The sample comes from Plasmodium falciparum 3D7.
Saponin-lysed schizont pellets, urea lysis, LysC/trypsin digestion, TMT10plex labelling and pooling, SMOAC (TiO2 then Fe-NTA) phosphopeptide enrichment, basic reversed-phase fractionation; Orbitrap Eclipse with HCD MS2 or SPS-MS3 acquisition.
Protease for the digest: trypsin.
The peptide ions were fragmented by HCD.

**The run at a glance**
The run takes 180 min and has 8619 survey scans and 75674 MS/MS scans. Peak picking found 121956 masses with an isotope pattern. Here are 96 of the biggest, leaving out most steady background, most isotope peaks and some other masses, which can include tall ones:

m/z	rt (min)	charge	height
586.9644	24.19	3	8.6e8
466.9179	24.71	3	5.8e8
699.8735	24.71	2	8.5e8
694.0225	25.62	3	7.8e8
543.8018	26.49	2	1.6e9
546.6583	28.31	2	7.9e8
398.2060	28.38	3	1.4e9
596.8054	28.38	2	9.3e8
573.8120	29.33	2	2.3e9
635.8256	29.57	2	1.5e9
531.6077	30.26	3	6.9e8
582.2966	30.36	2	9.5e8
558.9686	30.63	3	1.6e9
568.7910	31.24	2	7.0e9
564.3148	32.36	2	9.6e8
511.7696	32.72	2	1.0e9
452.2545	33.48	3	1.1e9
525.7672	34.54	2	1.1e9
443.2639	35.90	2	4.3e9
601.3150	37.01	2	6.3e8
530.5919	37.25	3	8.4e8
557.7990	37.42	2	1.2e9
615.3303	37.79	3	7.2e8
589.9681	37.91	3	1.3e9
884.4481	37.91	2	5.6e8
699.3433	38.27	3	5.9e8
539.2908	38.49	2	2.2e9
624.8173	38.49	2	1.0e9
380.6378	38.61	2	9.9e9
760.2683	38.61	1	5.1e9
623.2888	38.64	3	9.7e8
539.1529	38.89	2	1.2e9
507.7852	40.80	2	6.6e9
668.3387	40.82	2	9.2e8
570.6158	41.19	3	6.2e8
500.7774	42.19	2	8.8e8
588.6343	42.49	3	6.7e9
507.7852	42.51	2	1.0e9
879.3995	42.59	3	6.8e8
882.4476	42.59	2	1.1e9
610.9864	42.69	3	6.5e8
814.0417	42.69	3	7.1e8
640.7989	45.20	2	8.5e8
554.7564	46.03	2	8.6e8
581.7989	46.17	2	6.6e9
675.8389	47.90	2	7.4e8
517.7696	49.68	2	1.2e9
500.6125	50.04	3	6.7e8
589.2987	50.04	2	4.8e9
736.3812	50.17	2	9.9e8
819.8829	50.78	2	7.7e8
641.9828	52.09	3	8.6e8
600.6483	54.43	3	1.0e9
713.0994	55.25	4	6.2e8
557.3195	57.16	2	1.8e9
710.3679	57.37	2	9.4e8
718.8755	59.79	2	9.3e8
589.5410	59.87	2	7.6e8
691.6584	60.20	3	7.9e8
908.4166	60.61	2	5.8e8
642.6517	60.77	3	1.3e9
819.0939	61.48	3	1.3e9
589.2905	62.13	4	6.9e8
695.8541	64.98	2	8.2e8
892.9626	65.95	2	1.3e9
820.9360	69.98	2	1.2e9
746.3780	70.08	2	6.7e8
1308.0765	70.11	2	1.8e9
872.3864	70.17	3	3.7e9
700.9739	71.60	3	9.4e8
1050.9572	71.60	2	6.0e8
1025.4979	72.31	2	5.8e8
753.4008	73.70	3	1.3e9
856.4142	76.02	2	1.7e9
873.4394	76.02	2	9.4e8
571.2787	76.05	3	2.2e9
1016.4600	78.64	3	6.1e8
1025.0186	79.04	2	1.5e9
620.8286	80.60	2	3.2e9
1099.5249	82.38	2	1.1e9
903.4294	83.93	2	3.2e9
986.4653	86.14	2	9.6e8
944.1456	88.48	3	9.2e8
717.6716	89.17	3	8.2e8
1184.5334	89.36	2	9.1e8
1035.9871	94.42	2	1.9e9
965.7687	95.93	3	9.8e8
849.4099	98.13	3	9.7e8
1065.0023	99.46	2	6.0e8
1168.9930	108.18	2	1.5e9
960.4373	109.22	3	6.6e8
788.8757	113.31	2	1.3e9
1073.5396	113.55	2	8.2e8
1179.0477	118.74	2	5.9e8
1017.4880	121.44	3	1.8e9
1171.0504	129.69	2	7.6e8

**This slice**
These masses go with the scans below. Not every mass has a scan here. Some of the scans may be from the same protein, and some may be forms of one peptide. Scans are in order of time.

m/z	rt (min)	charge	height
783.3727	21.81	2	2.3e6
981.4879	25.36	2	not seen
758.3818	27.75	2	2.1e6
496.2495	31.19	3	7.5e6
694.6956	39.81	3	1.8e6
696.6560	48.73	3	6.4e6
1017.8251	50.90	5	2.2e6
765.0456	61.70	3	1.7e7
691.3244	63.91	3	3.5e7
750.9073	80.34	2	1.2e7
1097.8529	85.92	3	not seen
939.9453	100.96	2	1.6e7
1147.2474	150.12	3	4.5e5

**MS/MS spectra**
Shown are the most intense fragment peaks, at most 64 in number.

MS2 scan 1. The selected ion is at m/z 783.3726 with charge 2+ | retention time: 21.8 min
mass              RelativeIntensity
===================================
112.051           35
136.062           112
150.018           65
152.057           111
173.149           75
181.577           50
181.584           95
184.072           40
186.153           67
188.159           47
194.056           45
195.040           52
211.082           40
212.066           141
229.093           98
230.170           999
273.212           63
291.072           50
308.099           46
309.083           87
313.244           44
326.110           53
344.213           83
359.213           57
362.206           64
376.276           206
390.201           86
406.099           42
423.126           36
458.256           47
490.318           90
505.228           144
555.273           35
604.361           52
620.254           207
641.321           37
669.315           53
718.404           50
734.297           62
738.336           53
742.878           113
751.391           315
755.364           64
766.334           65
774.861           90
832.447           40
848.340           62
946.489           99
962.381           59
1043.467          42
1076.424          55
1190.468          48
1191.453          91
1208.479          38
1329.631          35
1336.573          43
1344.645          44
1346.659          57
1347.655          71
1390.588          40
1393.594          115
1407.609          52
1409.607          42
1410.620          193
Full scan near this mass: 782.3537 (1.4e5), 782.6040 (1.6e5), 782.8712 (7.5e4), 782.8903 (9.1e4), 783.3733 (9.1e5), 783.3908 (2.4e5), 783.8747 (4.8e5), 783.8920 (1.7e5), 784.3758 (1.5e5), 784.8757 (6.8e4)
What it could be:
  (tmt)-C(cam)DDNNNNNK(tmt) [0.99]
Peak assignments:
230.170  cleaved tag
362.206  a1
376.276  y1
390.201  b1
490.318  y2
505.228  b2
604.361  y3
620.254  b3
718.404  y4
734.297  b4
774.861  p-NH3++
832.447  y5
848.340  b5
946.489  y6
962.381  b6
1076.424  b7
1190.468  b8

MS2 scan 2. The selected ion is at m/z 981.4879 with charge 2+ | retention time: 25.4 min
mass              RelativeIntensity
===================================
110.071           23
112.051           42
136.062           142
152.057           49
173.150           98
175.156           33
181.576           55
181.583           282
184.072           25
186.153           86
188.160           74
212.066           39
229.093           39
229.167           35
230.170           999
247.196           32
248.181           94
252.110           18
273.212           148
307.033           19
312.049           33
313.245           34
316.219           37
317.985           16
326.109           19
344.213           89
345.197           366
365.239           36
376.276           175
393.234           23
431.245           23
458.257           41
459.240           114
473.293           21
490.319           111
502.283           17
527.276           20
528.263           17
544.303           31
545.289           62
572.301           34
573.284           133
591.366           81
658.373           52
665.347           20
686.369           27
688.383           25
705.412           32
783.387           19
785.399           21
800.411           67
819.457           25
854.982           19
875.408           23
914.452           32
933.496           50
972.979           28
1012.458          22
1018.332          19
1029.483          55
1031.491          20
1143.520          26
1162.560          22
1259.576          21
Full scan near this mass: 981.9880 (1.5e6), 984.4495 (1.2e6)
What it could be:
  (tmt)-N(deam)NNINNDNNNTNK(tmt) [0.50]
  (tmt)-NN(deam)NINNDNNNTNK(tmt) [0.30]
  (tmt)-NNN(deam)INNDNNNTNK(tmt) [0.20]
The peaks do not settle the modification site.
Peak assignments (top candidate):
230.170  cleaved tag
345.197  b1
376.276  y1
431.245  a2
459.240  b2
473.293  y2-NH3
490.319  y2
545.289  a3
573.284  b3
591.366  y3
658.373  a4
686.369  b4
688.383  y4-NH3
705.412  y4
783.387  b5-NH3
800.411  b5
819.457  y5
914.452  b6
933.496  y6
972.979  p-NH3++
1012.458  b7-NH3
1029.483  b7
1031.491  y7-NH3
1143.520  b8
1162.560  y8
1259.576  y9-NH3

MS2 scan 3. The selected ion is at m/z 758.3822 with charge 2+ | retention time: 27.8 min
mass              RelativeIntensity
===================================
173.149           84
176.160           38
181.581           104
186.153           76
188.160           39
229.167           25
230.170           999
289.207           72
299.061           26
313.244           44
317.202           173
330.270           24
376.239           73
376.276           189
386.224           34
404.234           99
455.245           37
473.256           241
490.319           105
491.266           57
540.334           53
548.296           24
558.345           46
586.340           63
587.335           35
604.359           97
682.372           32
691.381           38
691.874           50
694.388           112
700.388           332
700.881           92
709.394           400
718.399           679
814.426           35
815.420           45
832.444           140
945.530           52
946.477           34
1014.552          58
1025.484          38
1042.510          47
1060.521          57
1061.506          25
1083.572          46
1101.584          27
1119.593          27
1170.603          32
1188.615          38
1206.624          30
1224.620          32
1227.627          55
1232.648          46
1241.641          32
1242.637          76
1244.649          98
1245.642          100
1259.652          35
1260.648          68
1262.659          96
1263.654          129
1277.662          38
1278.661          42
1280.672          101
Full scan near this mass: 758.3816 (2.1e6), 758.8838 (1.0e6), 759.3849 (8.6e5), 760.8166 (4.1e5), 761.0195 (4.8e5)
What it could be:
  (tmt)-SSS(ph)INNNNK(tmt) [0.98]
Peak assignments:
230.170  cleaved tag
289.207  a1
317.202  b1
376.239  a2
376.276  y1
386.224  b2-H2O
404.234  b2
473.256  b3-H3PO4
490.319  y2
586.340  b4-H3PO4
587.335  y3-NH3
604.359  y3
700.388  b5-H3PO4
709.394  p-H3PO4++
718.399  y4
814.426  b6-H3PO4
815.420  y5-NH3
832.444  y5
945.530  y6
1014.552  y7-H3PO4
1042.510  b8-H3PO4
1101.584  y8-H3PO4

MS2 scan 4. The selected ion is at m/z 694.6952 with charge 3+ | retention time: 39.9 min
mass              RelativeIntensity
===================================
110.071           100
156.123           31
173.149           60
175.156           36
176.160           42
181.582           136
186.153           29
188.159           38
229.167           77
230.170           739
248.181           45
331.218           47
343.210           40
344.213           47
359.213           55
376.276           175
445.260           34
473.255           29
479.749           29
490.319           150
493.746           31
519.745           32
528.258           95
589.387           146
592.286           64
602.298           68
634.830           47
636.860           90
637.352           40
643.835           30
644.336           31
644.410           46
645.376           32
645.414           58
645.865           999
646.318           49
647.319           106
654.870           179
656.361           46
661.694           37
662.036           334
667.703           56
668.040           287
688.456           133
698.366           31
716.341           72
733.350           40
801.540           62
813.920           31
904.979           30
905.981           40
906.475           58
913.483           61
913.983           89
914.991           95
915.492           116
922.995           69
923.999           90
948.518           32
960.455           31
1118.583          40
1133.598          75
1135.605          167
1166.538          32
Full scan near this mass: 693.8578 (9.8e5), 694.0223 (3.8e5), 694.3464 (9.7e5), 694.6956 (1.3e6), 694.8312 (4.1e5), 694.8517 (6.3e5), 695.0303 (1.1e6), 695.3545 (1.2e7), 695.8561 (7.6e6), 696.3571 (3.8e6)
What it could be:
  (tmt)-ENENNRS(ph)QIVVNK(tmt) [0.99]
Peak assignments:
230.170  cleaved tag
331.218  a1
359.213  b1
376.276  y1
445.260  a2
473.255  b2
490.319  y2
493.746  b6++
528.258  b7-H3PO4++
589.387  y3
592.286  b8-H3PO4++
602.298  b3
662.036  p-H3PO4+++
688.456  y4
698.366  b10-H3PO4++
716.341  b4
801.540  y5

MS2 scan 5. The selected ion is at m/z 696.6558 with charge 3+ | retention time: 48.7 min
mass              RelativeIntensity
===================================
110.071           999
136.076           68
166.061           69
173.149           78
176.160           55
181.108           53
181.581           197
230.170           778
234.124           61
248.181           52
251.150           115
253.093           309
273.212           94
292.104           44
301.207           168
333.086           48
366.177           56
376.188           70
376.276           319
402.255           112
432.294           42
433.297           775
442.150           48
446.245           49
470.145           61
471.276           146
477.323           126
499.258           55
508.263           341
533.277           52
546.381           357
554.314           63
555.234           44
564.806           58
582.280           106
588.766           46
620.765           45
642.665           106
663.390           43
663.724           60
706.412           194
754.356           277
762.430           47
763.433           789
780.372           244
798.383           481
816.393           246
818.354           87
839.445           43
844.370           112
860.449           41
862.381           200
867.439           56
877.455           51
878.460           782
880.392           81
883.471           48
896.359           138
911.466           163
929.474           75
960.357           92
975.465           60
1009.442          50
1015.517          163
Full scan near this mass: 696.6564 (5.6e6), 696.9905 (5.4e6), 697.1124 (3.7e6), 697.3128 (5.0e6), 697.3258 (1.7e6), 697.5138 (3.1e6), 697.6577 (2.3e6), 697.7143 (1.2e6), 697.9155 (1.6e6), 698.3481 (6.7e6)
What it could be:
  (tmt)-ATS(ph)M(ox)EDIHDGC(cam)IGK(tmt) [0.98]
Peak assignments:
110.071  H immonium
230.170  cleaved tag
251.150  internal IH
253.093  internal HD
273.212  a1
301.207  b1
333.086  internal DGC(cam)
366.177  internal DIH
376.276  y1
402.255  b2
433.297  y2
470.145  internal HDGC(cam)
471.276  b3-H3PO4
499.258  y7-H2O++
508.263  y7++
546.381  y3
564.806  y8++
706.412  y4
763.433  y5
860.449  y6-H2O
862.381  b6-H3PO4
878.460  y6
896.359  b6-CH4SO
960.357  b6
975.465  b7-H3PO4
1009.442  b7-CH4SO
1015.517  y7

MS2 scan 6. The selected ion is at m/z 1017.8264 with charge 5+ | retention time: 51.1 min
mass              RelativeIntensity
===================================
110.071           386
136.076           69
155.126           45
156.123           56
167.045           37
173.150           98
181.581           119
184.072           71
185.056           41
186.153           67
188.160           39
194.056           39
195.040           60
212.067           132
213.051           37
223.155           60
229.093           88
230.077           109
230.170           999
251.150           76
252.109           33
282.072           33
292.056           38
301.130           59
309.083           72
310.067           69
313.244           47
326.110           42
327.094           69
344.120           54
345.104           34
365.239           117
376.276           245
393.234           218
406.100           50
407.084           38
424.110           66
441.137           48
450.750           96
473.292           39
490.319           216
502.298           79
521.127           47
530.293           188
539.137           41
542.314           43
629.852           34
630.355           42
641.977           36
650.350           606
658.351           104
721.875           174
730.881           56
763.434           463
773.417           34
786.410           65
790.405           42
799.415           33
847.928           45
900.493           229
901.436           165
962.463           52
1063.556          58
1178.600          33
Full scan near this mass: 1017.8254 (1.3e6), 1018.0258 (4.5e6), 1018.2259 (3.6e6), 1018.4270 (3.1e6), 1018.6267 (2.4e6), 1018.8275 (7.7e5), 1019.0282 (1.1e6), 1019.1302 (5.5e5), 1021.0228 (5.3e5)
What it could be:
  (tmt)-YHQQDK(tmt)S(ph)DHNNDGDNNNDDNNNDNNNNDDNYHLC(cam)NK(tmt) [0.90]
Peak assignments:
110.071  H immonium
136.076  Y immonium
223.155  internal HL-CO
229.093  internal NN
230.077  internal ND
230.170  cleaved tag
251.150  internal HL
252.109  internal HN
301.130  internal YH
344.120  internal NND
345.104  internal NDD
365.239  a1
376.276  y1
393.234  b1
450.750  y5++
473.292  y2-NH3
490.319  y2
502.298  a2
530.293  b2
629.852  b6++
630.355  a3
650.350  y3
658.351  b3
721.875  b8-H3PO4++
763.434  y4
786.410  b4
790.405  b9-H3PO4++
900.493  y5
901.436  b5
1063.556  y6

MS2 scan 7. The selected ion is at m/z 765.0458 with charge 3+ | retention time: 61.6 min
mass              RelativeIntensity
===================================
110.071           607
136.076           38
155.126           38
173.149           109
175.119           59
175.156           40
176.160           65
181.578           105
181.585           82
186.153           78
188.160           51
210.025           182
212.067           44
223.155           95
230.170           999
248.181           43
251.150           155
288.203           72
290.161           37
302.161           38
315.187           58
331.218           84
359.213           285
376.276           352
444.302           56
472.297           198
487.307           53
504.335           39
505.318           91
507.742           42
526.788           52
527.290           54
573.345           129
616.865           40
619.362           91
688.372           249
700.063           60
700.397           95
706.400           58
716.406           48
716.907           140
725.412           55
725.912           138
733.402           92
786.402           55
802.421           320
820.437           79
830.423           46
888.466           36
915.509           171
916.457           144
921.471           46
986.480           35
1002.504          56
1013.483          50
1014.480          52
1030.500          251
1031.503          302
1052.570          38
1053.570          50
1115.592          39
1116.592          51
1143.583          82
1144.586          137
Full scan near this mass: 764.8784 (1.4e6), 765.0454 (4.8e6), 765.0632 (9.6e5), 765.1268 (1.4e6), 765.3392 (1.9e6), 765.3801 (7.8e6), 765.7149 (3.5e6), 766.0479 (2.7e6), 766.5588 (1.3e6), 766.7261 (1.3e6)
What it could be:
  (tmt)-EITDNNNLHLS(ph)NNEK(tmt) [0.99]
Peak assignments:
110.071  H immonium
223.155  internal LH-CO
230.170  cleaved tag
251.150  internal LH
331.218  a1
359.213  b1
376.276  y1
444.302  a2
472.297  b2
487.307  y2-H2O
505.318  y2
526.788  y7-H3PO4++
527.290  y7-H3PO4++ 13C
573.345  b3
619.362  y3
688.372  b4
733.402  y4
802.421  b5
888.466  a6
915.509  y6-H3PO4
916.457  b6
1002.504  a7
1013.483  y6
1014.480  y6 13C
1030.500  b7
1031.503  b7 13C
1052.570  y7-H3PO4
1053.570  y7-H3PO4 13C
1115.592  a8
1116.592  a8 13C
1143.583  b8

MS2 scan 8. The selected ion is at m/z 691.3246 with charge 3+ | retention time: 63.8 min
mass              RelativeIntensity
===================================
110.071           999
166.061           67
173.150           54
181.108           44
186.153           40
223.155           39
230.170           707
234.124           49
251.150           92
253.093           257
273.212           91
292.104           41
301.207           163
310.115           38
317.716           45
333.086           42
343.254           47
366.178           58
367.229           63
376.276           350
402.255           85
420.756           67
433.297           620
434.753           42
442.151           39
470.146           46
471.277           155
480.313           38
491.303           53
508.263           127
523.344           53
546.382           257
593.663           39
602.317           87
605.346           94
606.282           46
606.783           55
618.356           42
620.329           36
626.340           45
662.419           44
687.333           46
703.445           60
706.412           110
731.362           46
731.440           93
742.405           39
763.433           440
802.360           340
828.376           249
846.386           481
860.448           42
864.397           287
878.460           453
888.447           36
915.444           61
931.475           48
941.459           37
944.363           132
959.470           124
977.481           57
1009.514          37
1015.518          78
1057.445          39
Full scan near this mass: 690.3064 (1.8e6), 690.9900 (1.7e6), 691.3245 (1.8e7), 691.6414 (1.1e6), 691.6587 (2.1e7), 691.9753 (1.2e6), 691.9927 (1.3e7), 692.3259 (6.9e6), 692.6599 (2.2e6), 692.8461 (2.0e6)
Compared with scan 5, this peptide measures about 15.99 Da lighter. Shared peaks include scan 5's y1, y2, y3, y4, y5, y6, y7 and y7++. Moved by the same mass: scan 5's b6 to 944.363.
What it could be:
  (tmt)-ATS(ph)MEDIHDGC(cam)IGK(tmt) [0.98]
Peak assignments:
110.071  H immonium
223.155  internal IH-CO
230.170  cleaved tag
251.150  internal IH
253.093  internal HD
273.212  a1
301.207  b1
310.115  internal HDG
333.086  internal DGC(cam)
366.178  internal DIH
376.276  y1
402.255  b2
433.297  y2
470.146  internal HDGC(cam)
471.277  b3-H3PO4
508.263  y7++
546.382  y3
602.317  b4-H3PO4
606.282  b9-H3PO4++
606.783  b9-H3PO4++ 13C
706.412  y4
731.362  b5-H3PO4
763.433  y5
846.386  b6-H3PO4
860.448  y6-H2O
878.460  y6
944.363  b6
959.470  b7-H3PO4
1015.518  y7
1057.445  b7

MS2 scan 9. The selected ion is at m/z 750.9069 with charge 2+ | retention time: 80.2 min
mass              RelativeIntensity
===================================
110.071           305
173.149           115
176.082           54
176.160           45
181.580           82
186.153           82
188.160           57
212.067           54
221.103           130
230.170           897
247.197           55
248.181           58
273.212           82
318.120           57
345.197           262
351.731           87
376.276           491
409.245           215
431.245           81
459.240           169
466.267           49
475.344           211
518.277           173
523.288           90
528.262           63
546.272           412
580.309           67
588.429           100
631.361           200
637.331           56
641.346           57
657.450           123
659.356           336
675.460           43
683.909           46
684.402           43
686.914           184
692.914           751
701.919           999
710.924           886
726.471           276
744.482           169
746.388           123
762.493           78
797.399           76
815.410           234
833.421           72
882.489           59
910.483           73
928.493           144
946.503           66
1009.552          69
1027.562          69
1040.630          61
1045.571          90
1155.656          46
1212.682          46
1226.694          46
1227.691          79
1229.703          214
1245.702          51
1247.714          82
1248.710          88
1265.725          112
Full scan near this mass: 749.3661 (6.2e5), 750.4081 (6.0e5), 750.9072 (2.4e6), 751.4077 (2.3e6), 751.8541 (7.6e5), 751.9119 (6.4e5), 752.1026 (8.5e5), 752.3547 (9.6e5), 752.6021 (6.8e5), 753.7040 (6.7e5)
What it could be:
  (tmt)-DNSISS(ph)IVK(tmt) [0.90]
  (tmt)-DNSIS(ph)SIVK(tmt) [0.05]
The peaks do not settle the modification site.
Peak assignments (top candidate):
230.170  cleaved tag
345.197  b1
376.276  y1
431.245  a2
459.240  b2
475.344  y2
518.277  a3
528.262  b3-H2O
546.272  b3
588.429  y3
631.361  a4
641.346  b4-H2O
657.450  y4-H3PO4
659.356  b4
701.919  p-H3PO4++
744.482  y5-H3PO4
746.388  b5
815.410  b6-H3PO4
928.493  b7-H3PO4
1027.562  b8-H3PO4

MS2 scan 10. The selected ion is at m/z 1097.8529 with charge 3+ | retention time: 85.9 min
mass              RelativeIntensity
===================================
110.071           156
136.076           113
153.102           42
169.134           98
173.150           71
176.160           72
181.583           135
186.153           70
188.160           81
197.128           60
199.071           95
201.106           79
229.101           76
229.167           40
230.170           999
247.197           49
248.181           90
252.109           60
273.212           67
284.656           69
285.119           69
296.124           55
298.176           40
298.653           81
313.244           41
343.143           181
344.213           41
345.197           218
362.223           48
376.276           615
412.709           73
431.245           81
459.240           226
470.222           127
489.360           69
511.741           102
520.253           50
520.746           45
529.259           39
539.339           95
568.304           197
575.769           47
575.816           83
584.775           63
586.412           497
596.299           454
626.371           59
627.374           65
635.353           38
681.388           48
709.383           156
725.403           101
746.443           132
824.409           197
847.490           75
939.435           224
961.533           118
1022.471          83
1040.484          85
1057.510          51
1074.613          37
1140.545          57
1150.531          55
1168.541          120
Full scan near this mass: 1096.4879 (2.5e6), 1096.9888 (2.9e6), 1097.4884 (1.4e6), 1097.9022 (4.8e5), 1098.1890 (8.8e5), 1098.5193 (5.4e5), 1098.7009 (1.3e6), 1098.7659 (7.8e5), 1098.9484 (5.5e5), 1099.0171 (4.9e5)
What it could be:
  (tmt)-DNHIDDTQPVTNS(ph)EPMNINTC(cam)PIK(tmt) [0.60]
  (tmt)-DNHIDDTQPVT(ph)NSEPMNINTC(cam)PIK(tmt) [0.40]
The peaks do not settle the modification site.
Peak assignments (top candidate):
110.071  H immonium
169.134  internal PV-CO
197.128  internal PV
201.106  internal PM-CO
229.101  internal PM
230.170  cleaved tag
252.109  internal NH
298.176  internal PVT
298.653  b3++
343.143  internal PMN
345.197  b1
376.276  y1
412.709  b5++
431.245  a2
459.240  b2
470.222  b6++
489.360  y2
511.741  b7-H2O++
520.746  b7++
568.304  a3
575.769  b8-H2O++
584.775  b8++
586.412  y3
596.299  b3
681.388  a4
709.383  b4
746.443  y4
824.409  b5
847.490  y5
939.435  b6
961.533  y6
1022.471  b7-H2O
1040.484  b7
1074.613  y7
1140.545  a8
1150.531  b8-H2O
1168.541  b8

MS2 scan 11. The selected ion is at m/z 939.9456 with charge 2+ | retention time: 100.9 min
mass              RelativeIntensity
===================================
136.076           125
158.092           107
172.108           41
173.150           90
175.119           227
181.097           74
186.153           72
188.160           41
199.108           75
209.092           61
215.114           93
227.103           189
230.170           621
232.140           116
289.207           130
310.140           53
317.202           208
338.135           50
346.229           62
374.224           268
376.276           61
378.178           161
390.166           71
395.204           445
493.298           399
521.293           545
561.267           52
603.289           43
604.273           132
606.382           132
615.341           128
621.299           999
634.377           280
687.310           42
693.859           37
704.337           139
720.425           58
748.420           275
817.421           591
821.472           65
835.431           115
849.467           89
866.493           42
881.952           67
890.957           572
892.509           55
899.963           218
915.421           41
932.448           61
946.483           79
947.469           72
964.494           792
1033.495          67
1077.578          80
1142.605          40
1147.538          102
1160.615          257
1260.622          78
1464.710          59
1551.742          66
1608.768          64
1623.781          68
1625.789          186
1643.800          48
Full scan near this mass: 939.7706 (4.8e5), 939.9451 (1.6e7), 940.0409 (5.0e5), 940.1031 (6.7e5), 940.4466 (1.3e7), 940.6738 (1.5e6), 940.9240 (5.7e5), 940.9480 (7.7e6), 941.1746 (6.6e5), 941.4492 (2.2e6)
What it could be:
  (tmt)-SGFLNTDIT(ph)PEYGR [0.99]
Peak assignments:
136.076  Y immonium
158.092  y1-NH3
175.119  y1
199.108  internal PE-CO
209.092  internal PE-H2O
215.114  y2-NH3
227.103  internal PE
230.170  cleaved tag
232.140  y2
289.207  a1
317.202  b1
346.229  a2
374.224  b2
378.178  y3-NH3
390.166  internal PEY
395.204  y3
493.298  a3
521.293  b3
603.289  y5-H2O
604.273  y5-NH3
606.382  a4
621.299  y5
634.377  b4
704.337  y6-H3PO4
720.425  a5
748.420  b5
817.421  y7-H3PO4
821.472  a6
849.467  b6
890.957  p-H3PO4++
932.448  y8-H3PO4
946.483  b7-H2O
947.469  b7-NH3
964.494  b7
1033.495  y9-H3PO4
1077.578  b8
1147.538  y10-H3PO4
1160.615  b9-H3PO4
1260.622  y11-H3PO4
1464.710  y13-H3PO4

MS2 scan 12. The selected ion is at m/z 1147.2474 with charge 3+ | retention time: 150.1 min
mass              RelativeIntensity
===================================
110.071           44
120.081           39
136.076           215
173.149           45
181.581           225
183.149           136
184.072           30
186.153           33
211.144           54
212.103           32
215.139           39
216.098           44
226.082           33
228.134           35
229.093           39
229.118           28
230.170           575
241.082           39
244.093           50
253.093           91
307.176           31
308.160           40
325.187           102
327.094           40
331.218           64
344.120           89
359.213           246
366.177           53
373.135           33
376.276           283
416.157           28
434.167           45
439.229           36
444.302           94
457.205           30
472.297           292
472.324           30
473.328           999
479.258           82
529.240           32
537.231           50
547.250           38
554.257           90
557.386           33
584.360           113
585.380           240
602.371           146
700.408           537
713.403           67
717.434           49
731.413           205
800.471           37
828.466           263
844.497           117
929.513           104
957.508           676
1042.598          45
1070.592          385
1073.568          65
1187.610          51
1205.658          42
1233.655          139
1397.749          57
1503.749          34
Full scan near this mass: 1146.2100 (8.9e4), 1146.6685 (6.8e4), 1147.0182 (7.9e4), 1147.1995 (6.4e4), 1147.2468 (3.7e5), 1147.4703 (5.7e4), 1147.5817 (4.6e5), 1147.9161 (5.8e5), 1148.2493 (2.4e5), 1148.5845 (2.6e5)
What it could be:
  (tmt)-EIIDQELYSS(ph)NLLTNPLNNDIEEPK(tmt) [0.45]
  (tmt)-EIIDQELYS(ph)SNLLTNPLNNDIEEPK(tmt) [0.30]
  (tmt)-EIIDQELYSSNLLT(ph)NPLNNDIEEPK(tmt) [0.25]
The peaks do not settle the modification site.
Peak assignments (top candidate):
136.076  Y immonium
183.149  internal PL-CO
211.144  internal PL
212.103  internal NP
215.139  internal LT
216.098  internal TN
228.134  internal NL
229.093  internal NN
229.118  internal ID
230.170  cleaved tag
244.093  internal DQ
325.187  internal NPL
331.218  a1
344.120  internal NND
359.213  b1
373.135  internal DQE
376.276  y1
439.229  internal NPLN
444.302  a2
457.205  internal LNND
472.297  b2
473.328  y2
554.257  internal PLNND
557.386  a3
584.360  y3-H2O
585.380  b3
602.371  y3
700.408  b4
713.403  y4-H2O
731.413  y4
800.471  a5
828.466  b5
844.497  y5
929.513  a6
957.508  b6
1042.598  a7
1070.592  b7
1073.568  y7
1187.610  y8
1205.658  a8
1233.655  b8
1397.749  y10
1503.749  b11-H3PO4

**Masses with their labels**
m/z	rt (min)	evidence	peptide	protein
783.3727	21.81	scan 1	(tmt)-C(cam)DDNNNNNK(tmt)	Uncharacterized protein (Q8ILH5)
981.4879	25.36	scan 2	(tmt)-N(deam)NNINNDNNNTNK(tmt) (site uncertain)	AP2 domain transcription factor, putative (C6KSY0)
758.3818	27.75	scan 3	(tmt)-SSS(ph)INNNNK(tmt)	Uncharacterized protein (Q8ILH5)
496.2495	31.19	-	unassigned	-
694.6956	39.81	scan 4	(tmt)-ENENNRS(ph)QIVVNK(tmt)	AP2 domain transcription factor, putative (C6KSY0)
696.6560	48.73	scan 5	(tmt)-ATS(ph)M(ox)EDIHDGC(cam)IGK(tmt)	Uncharacterized protein (Q8ILH5)
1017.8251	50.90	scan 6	(tmt)-YHQQDK(tmt)S(ph)DHNNDGDNNNDDNNNDNNNNDDNYHLC(cam)NK(tmt)	AP2 domain transcription factor, putative (C6KSY0)
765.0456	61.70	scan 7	(tmt)-EITDNNNLHLS(ph)NNEK(tmt)	AP2 domain transcription factor, putative (C6KSY0)
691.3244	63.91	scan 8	(tmt)-ATS(ph)MEDIHDGC(cam)IGK(tmt)	Uncharacterized protein (Q8ILH5)
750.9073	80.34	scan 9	(tmt)-DNSISS(ph)IVK(tmt) (site uncertain)	AP2 domain transcription factor, putative (C6KSY0)
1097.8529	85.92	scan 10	(tmt)-DNHIDDTQPVTNS(ph)EPMNINTC(cam)PIK(tmt) (site uncertain)	AP2 domain transcription factor, putative (C6KSY0)
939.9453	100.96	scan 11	(tmt)-SGFLNTDIT(ph)PEYGR	AP2 domain transcription factor, putative (C6KSY0)
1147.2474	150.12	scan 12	(tmt)-EIIDQELYSS(ph)NLLTNPLNNDIEEPK(tmt) (site uncertain)	AP2 domain transcription factor, putative (C6KSY0)

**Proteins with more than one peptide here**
- Scans 1, 3, 5 and 8: 3 peptides of Uncharacterized protein (PF3D7_1428900, Q8ILH5). These scans cover residues 8-16, 689-702 and 737-745 of its 1445 residues.
- Scans 2, 4, 6, 7, 9, 10, 11 and 12: 8 peptides of AP2 domain transcription factor, putative (PF3D7_0613800, C6KSY0). These scans cover residues 2963-2976, 3220-3243, 3282-3294, 3461-3473, 3556-3591, 3737-3745, 3778-3802 and 3954-3968 of its 4109 residues.